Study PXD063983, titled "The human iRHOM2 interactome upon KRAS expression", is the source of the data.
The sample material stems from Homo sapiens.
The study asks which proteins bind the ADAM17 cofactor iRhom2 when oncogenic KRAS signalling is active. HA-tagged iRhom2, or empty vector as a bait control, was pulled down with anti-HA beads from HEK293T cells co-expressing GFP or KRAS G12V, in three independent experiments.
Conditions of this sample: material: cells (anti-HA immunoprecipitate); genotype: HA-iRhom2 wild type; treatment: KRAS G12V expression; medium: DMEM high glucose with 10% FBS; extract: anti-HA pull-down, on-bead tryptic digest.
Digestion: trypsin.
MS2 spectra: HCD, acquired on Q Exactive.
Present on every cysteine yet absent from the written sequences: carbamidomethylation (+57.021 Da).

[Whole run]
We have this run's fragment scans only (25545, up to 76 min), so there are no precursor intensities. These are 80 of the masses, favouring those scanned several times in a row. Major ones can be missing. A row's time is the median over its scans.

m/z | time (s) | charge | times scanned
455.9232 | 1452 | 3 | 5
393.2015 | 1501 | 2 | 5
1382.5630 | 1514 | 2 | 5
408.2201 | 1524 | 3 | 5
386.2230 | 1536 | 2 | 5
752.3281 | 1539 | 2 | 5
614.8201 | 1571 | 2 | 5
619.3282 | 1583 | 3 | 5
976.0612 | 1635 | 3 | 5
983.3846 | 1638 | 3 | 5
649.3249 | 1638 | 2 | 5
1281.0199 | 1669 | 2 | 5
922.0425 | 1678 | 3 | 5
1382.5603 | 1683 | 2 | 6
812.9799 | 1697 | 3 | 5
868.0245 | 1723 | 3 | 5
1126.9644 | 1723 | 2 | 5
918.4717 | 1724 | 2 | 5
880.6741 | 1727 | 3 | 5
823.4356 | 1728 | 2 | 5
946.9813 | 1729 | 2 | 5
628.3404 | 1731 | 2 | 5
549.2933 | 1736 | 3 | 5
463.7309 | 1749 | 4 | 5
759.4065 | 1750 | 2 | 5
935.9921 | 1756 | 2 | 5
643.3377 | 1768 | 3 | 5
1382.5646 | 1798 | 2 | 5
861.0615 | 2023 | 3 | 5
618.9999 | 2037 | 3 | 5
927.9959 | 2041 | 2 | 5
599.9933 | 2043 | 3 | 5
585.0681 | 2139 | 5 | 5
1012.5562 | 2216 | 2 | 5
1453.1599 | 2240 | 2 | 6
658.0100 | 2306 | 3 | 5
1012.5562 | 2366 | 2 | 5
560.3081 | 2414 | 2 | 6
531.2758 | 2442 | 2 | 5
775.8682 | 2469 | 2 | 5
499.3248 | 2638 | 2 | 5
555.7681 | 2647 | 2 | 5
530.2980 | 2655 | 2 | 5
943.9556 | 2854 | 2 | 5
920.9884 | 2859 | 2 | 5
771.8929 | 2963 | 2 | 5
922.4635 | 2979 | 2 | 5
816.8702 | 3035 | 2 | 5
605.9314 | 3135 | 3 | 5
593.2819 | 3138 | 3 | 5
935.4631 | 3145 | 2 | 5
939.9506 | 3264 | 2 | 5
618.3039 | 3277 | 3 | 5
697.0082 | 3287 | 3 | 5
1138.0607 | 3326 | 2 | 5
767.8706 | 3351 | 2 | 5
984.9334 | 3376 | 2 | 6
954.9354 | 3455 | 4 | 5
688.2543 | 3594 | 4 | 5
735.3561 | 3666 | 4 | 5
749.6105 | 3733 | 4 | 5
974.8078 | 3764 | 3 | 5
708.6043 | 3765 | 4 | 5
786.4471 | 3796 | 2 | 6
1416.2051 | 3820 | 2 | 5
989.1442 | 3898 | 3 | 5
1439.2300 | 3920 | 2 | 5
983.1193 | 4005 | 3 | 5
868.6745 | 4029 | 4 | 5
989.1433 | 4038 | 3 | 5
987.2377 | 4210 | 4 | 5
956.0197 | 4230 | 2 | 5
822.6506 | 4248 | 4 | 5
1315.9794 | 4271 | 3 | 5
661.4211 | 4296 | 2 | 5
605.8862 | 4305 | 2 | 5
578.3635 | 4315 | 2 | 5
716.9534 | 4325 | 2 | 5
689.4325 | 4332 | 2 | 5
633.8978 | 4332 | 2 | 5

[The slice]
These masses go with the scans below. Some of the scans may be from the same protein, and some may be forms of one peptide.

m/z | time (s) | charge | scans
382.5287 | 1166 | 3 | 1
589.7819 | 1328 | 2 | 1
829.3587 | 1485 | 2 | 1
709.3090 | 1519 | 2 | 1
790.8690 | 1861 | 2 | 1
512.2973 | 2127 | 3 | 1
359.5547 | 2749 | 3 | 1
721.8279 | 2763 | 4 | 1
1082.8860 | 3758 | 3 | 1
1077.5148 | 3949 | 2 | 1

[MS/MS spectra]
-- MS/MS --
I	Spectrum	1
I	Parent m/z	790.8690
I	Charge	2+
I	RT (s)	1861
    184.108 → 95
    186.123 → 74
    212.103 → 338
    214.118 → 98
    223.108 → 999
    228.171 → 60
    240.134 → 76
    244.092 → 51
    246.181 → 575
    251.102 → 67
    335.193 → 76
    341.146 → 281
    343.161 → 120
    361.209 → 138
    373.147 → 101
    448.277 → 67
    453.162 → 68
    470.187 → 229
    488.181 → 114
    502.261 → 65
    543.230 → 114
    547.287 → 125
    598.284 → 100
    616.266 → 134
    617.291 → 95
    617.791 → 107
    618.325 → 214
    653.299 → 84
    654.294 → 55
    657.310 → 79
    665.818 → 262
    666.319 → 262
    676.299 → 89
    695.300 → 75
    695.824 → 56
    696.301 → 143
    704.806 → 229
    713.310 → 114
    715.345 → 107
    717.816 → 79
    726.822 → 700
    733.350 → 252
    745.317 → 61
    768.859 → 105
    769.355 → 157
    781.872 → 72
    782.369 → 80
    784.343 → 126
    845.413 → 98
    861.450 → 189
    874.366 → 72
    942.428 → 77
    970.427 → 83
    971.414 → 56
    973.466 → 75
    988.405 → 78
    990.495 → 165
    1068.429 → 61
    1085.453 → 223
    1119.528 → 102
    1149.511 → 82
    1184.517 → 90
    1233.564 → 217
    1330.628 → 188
Putative peptide: SYPNEEKDAWDVK, 99%
Protein: Disintegrin and metalloproteinase domain-containing protein 17 (ADAM17, P78536)
Assigned peaks: [(223.108, "a2"), (246.181, "y2"), (212.103, "internal PN"), (341.146, "internal PNE"), (666.319, "y11^2 iso1"), (665.818, "y11^2"), (733.350, "y6"), (470.187, "internal PNEE"), (1233.564, "y10"), (618.325, "y5"), (861.450, "y7"), (1330.628, "y11"), (990.495, "y8"), (361.209, "y3"), (547.287, "y4"), (488.181, "internal DAWD"), (713.310, "internal PNEEKD"), (715.345, "y6-H2O"), (617.791, "y10^2 iso1"), (1119.528, "y9"), (598.284, "internal PNEEK"), (617.291, "y10^2"), (184.108, "internal PN-CO"), (717.816, "b12^2"), (657.310, "y11-NH3^2"), (973.466, "y8-NH3"), (251.102, "b2"), (228.171, "y2-H2O"), (244.092, "internal NE")]

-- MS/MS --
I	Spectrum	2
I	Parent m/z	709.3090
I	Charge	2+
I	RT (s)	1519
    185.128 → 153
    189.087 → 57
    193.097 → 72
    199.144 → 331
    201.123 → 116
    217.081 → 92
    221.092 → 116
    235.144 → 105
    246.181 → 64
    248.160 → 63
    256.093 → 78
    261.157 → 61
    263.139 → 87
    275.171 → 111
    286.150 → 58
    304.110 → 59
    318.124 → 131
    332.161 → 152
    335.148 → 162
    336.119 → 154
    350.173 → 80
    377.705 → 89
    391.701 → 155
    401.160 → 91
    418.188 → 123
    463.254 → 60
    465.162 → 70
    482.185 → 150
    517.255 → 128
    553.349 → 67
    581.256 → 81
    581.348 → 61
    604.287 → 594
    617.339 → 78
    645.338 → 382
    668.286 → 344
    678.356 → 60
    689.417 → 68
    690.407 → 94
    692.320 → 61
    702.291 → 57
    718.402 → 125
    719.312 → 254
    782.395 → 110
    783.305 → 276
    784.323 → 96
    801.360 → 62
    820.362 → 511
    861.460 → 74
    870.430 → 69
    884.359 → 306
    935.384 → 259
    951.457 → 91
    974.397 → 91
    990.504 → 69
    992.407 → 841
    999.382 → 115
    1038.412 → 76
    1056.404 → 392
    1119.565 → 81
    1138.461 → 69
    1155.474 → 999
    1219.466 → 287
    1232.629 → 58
Putative peptide: VVYGDTDSVM[Oxidation]CR, 99%
Protein: DNA polymerase delta catalytic subunit (POLD1, P28340)
Assigned peaks: [(1155.474, "y10-CH4SO"), (992.407, "y9-CH4SO"), (604.287, "y5-CH4SO"), (820.362, "y7-CH4SO"), (1056.404, "y9"), (668.286, "y5"), (199.144, "b2"), (884.359, "y7"), (1219.466, "y10"), (783.305, "y6"), (935.384, "y8-CH4SO"), (719.312, "y6-CH4SO"), (335.148, "y2"), (336.119, "internal YGD"), (482.185, "y3"), (318.124, "y2-NH3"), (517.255, "y4-CH4SO"), (418.188, "y3-CH4SO"), (999.382, "y8"), (581.256, "y4"), (465.162, "y3-NH3")]

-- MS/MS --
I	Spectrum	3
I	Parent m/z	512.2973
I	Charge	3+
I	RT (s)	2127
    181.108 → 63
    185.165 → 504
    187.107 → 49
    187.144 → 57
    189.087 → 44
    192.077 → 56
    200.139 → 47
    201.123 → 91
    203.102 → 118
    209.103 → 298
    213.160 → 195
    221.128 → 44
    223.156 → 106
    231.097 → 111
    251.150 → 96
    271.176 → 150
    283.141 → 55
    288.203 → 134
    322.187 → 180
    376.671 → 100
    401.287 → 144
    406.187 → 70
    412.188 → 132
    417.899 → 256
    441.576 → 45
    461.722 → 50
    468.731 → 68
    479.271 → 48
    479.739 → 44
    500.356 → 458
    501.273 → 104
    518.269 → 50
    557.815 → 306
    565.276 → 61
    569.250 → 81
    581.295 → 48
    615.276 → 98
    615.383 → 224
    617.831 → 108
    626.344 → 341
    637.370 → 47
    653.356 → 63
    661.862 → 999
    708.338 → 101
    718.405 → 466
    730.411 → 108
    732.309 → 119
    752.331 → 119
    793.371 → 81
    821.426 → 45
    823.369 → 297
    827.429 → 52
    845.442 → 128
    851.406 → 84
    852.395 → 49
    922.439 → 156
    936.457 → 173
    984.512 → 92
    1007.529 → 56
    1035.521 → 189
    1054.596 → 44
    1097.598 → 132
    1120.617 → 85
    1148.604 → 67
Putative peptide: VLAHIRDDDVIIR, 99%
Protein: Disintegrin and metalloproteinase domain-containing protein 17 (ADAM17, P78536)
Assigned peaks: [(661.862, "y11^2"), (185.165, "a2"), (718.405, "y12^2"), (500.356, "y4"), (626.344, "y10^2"), (557.815, "y9^2"), (209.103, "internal AH"), (417.899, "y10^3"), (615.383, "y5"), (213.160, "b2"), (1035.521, "b9"), (322.187, "internal LAH"), (271.176, "y2-NH3"), (401.287, "y3"), (288.203, "y2"), (1097.598, "y9-NH3"), (845.442, "y7"), (730.411, "y6"), (617.831, "y10-NH3^2"), (223.156, "internal HI-CO"), (501.273, "y8^2"), (251.150, "internal HI"), (984.512, "y8-NH3"), (181.108, "internal AH-CO"), (653.356, "y11-NH3^2"), (1007.529, "a9"), (827.429, "y7-H2O"), (518.269, "b9^2"), (479.271, "y12^3"), (441.576, "y11^3")]

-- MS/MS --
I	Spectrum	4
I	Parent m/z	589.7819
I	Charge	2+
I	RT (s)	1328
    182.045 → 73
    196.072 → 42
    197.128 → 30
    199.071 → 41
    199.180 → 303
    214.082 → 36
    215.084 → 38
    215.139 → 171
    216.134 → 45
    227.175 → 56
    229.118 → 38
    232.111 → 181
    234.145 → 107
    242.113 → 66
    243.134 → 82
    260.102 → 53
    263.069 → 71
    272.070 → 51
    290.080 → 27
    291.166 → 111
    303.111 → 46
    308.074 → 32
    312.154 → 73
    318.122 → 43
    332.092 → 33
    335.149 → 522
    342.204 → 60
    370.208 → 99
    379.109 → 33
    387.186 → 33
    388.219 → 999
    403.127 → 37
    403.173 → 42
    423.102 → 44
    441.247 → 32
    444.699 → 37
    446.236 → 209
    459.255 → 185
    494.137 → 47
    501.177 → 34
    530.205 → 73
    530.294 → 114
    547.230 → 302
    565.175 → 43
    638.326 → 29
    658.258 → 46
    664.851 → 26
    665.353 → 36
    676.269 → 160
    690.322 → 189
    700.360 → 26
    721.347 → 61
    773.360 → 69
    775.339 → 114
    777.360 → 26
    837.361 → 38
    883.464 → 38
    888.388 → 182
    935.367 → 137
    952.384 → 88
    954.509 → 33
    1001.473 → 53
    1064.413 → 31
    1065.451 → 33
Putative peptide: ILDM[Oxidation]CAAPGSK, 99%
Protein: RNA cytosine C(5)-methyltransferase NSUN2 (NSUN2, Q08J23)
Assigned peaks: [(388.219, "y4"), (199.180, "a2"), (690.322, "y7"), (459.255, "y5"), (888.388, "b8"), (530.294, "y6"), (291.166, "y3"), (234.145, "y2"), (370.208, "y4-H2O"), (952.384, "y9"), (263.069, "internal DM[Oxidation]"), (773.360, "y8-CH4SO"), (242.113, "internal PGS"), (342.204, "b3"), (227.175, "b2"), (1001.473, "y10-CH4SO"), (494.137, "internal DM[Oxidation]CA"), (303.111, "internal CAA"), (216.134, "y2-H2O"), (423.102, "internal DM[Oxidation]C"), (837.361, "y8"), (229.118, "internal LD"), (379.109, "internal M[Oxidation]CA"), (441.247, "y5-H2O"), (308.074, "internal M[Oxidation]C")]

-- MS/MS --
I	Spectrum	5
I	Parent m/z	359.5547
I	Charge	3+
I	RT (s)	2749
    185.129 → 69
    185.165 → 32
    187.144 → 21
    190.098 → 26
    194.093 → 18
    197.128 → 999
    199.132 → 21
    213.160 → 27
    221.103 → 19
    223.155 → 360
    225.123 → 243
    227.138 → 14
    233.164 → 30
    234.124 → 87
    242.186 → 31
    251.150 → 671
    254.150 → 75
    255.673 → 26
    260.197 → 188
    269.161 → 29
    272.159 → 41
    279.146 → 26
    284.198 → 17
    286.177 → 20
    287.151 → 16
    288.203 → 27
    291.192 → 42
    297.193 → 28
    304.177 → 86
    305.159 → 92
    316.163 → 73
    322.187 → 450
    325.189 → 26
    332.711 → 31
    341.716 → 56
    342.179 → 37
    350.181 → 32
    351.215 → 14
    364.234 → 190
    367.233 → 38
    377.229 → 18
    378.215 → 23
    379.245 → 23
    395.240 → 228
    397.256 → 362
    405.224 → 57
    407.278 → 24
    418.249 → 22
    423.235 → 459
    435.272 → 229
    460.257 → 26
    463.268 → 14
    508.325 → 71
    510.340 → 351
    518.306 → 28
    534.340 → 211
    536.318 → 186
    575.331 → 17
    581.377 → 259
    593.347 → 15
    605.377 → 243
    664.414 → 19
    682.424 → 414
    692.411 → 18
Putative peptide: none found

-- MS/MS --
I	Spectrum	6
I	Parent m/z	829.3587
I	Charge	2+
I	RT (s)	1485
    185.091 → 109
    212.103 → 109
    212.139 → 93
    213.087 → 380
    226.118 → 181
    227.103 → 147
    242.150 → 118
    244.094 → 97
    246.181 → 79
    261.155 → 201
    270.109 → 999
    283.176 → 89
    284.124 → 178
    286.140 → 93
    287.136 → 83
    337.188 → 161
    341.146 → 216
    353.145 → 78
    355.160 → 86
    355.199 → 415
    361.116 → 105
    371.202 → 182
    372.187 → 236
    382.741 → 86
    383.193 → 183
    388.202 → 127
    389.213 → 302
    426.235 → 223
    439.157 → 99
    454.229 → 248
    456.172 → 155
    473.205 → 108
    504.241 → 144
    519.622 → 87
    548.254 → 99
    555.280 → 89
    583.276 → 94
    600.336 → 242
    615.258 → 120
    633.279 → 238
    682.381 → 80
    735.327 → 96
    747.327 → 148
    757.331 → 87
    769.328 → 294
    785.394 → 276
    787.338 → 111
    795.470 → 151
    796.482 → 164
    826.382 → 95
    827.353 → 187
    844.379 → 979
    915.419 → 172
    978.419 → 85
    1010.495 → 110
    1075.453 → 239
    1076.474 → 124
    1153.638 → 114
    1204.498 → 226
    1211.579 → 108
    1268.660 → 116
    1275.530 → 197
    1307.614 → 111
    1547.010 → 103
Putative peptide: PDGLAECAPNEDQGGK, 99%
Protein: Disintegrin and metalloproteinase domain-containing protein 17 (ADAM17, P78536)
Assigned peaks: [(270.109, "b3"), (844.379, "y8"), (355.199, "a4"), (213.087, "b2"), (389.213, "y4"), (454.229, "b5"), (1075.453, "y10"), (633.279, "y6"), (372.187, "y4-NH3"), (1204.498, "y11"), (426.235, "a5"), (341.146, "internal PNE"), (261.155, "y3"), (1275.530, "y12"), (827.353, "y8-NH3"), (383.193, "b4"), (371.202, "y4-H2O"), (915.419, "y9"), (456.172, "internal PNED"), (747.327, "y7"), (504.241, "y5"), (242.150, "internal GLA"), (212.103, "internal PN"), (185.091, "a2"), (361.116, "internal AEC"), (244.094, "internal NE"), (583.276, "b6"), (286.140, "internal DGL"), (555.280, "a6")]

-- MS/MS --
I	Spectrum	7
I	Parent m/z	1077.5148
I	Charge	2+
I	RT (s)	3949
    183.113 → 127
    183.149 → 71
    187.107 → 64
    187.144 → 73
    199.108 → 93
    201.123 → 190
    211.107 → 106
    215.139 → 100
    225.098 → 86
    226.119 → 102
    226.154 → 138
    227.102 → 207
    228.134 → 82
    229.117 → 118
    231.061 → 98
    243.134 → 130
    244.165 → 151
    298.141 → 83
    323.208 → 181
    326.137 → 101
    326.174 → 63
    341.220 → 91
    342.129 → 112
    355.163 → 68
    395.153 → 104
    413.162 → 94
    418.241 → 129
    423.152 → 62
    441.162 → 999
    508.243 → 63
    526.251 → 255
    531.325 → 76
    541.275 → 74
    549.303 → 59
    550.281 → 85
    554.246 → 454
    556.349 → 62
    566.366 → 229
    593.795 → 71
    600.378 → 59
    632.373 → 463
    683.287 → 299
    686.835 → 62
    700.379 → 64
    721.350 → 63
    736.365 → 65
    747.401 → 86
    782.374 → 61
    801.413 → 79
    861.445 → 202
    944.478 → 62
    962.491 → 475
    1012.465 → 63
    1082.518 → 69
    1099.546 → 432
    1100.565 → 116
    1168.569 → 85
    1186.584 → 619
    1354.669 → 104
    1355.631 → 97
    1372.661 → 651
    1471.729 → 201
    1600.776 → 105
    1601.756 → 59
Putative peptide: [Gln->pyro-Glu]-QVDDLEVWSHTNDTIGSVR, 99%
Protein: Ubiquitin carboxyl-terminal hydrolase 9X (USP9X, Q93008)
Assigned peaks: [(441.162, "b4"), (1372.661, "y12"), (1186.584, "y11"), (962.491, "y9"), (632.373, "y6"), (554.246, "b5"), (1099.546, "y10"), (683.287, "b6"), (526.251, "a5"), (861.445, "y8"), (1471.729, "y13"), (201.123, "internal DL-CO"), (243.134, "internal LE"), (418.241, "y4"), (183.113, "a2"), (229.117, "internal DL"), (211.107, "b2"), (1600.776, "y14"), (326.137, "b3"), (215.139, "internal TI"), (231.061, "internal DD"), (1355.631, "y12-NH3"), (747.401, "y7"), (225.098, "internal SH"), (1168.569, "y11-H2O"), (550.281, "y10^2"), (298.141, "a3"), (531.325, "y5"), (541.275, "y10-H2O^2"), (187.144, "internal TI-CO"), (593.795, "y11^2"), (1082.518, "y10-NH3"), (736.365, "y13^2"), (187.107, "internal SV"), (423.152, "b4-H2O"), (944.478, "y9-H2O"), (686.835, "y12^2")]

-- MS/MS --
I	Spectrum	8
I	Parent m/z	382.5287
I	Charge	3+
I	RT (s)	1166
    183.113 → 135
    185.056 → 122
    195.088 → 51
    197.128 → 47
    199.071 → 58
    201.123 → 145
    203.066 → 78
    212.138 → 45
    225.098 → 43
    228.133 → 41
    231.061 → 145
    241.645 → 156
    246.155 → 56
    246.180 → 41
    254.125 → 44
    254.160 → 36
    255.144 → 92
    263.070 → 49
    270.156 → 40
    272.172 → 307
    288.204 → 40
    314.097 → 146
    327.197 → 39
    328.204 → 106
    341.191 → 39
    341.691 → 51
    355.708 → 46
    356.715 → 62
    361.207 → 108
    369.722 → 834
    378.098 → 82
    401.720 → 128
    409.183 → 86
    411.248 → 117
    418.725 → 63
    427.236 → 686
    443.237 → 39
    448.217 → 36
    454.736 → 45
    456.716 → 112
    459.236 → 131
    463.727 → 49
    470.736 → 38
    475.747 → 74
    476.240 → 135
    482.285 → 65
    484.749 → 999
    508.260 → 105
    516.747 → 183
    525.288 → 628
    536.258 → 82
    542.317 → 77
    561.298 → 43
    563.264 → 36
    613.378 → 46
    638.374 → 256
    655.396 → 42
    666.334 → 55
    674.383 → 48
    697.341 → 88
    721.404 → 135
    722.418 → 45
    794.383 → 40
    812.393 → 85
Putative peptide: LDDM[Oxidation]INRPR, 99%
Protein: Ubiquitin carboxyl-terminal hydrolase 9X (USP9X, Q93008) (or a close relative)
Assigned peaks: [(484.749, "y8-CH4SO^2"), (369.722, "y6-CH4SO^2"), (427.236, "y7-CH4SO^2"), (525.288, "y4-NH3"), (272.172, "y2"), (638.374, "y5-NH3"), (516.747, "y8^2"), (201.123, "a2"), (459.236, "y7^2"), (401.720, "y6^2"), (411.248, "y3-NH3"), (328.204, "y5^2"), (255.144, "y2-NH3"), (378.098, "internal DDM[Oxidation]"), (542.317, "y4"), (655.396, "y5"), (254.160, "y2-H2O")]

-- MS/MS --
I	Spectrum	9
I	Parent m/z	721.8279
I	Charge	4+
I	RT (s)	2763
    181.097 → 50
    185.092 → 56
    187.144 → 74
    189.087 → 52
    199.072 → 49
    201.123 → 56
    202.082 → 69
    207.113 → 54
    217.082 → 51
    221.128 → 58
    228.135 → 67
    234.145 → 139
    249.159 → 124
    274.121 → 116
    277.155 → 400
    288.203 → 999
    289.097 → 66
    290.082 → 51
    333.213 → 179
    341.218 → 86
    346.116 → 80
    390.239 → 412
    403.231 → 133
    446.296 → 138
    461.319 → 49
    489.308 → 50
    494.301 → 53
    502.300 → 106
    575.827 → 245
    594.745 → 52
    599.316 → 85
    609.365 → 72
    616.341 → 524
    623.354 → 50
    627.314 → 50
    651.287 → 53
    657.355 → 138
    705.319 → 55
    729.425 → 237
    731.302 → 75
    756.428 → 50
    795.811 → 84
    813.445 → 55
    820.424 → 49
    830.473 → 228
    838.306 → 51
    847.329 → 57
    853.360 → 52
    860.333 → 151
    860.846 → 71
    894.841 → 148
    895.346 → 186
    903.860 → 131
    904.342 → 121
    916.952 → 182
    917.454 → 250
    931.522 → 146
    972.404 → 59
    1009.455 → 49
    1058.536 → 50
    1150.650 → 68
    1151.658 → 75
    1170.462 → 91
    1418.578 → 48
Putative peptide: ICQGCPHRYECEESFTTLNVDIR, 99%
Protein: Ubiquitin carboxyl-terminal hydrolase 9X (USP9X, Q93008) (or a close relative)
Assigned peaks: [(288.203, "y2"), (616.341, "y5"), (729.425, "y6"), (830.473, "y7"), (895.346, "b14-NH3^2"), (860.333, "b13^2"), (894.841, "b14-H2O^2"), (931.522, "y8"), (403.231, "y3"), (903.860, "b14^2"), (274.121, "b2"), (502.300, "y4"), (599.316, "y5-NH3"), (795.811, "b12^2"), (346.116, "internal CQG"), (731.302, "b11^2"), (228.135, "internal LN"), (289.097, "internal CQ"), (813.445, "y7-NH3"), (651.287, "b10^2"), (853.360, "b7"), (189.087, "internal ES-CO"), (290.082, "internal EC"), (217.082, "internal ES"), (199.072, "internal ES-H2O"), (1009.455, "b8")]

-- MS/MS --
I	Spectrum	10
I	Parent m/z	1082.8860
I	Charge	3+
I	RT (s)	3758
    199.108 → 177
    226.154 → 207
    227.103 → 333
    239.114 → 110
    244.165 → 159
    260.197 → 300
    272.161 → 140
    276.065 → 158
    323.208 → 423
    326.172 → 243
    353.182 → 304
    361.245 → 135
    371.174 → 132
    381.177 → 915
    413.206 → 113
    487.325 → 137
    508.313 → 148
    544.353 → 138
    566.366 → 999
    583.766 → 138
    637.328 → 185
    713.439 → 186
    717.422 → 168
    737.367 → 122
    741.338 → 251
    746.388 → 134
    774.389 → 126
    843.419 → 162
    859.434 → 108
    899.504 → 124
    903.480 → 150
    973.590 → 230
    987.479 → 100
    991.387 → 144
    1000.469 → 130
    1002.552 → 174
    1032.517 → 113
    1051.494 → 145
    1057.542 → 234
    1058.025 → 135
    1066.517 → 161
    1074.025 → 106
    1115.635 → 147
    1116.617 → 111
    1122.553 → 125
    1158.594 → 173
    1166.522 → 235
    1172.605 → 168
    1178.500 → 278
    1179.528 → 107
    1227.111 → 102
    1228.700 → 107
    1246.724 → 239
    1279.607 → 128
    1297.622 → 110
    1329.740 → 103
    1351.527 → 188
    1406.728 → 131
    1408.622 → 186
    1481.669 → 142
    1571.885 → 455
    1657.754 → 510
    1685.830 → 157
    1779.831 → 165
Putative peptide: TAVIDHHNYDISDLGQHTLIVADTENLLK with an M+1 precursor, 85%
Protein: Dolichyl-diphosphooligosaccharide--protein glycosyltransferase 48 kDa subunit (DDOST, P39656)
Assigned peaks: [(260.197, "y2"), (741.338, "b13^2"), (1166.522, "b10"), (637.328, "b6"), (1002.552, "y9"), (717.422, "y6"), (1779.831, "b16"), (244.165, "y4^2"), (903.480, "y8"), (1115.635, "y10"), (1051.494, "b9"), (1481.669, "b13"), (272.161, "b3"), (583.766, "b10^2"), (487.325, "y4"), (1000.469, "b18-H2O^2"), (1279.607, "b11"), (774.389, "b7"), (1122.553, "b20^2"), (1228.700, "y11")]

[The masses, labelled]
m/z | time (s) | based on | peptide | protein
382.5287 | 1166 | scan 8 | LDDM[Oxidation]INRPR | USP9X (or a close relative)
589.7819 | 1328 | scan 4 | ILDM[Oxidation]CAAPGSK | NSUN2
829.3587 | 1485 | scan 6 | PDGLAECAPNEDQGGK | ADAM17
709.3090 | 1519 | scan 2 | VVYGDTDSVM[Oxidation]CR | POLD1
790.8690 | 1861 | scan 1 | SYPNEEKDAWDVK | ADAM17
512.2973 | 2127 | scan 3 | VLAHIRDDDVIIR | ADAM17
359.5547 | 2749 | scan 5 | unlabelled | -
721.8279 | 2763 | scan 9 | ICQGCPHRYECEESFTTLNVDIR | USP9X (or a close relative)
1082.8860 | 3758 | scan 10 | TAVIDHHNYDISDLGQHTLIVADTENLLK with an M+1 precursor | DDOST
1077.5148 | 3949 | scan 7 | [Gln->pyro-Glu]-QVDDLEVWSHTNDTIGSVR | USP9X

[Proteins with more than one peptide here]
- Scans 1, 3 and 6: 3 peptides of Disintegrin and metalloproteinase domain-containing protein 17 (ADAM17, P78536). These scans cover residues 127-139, 303-315 and 417-432 of its 824 residues.
- Scans 7, 8 and 9: 3 peptides of Ubiquitin carboxyl-terminal hydrolase 9X (USP9X, Q93008). These scans cover residues 75-83, 898-916 and 1723-1745 of its 2554 residues. 2 of the peptides could also come from a close relative.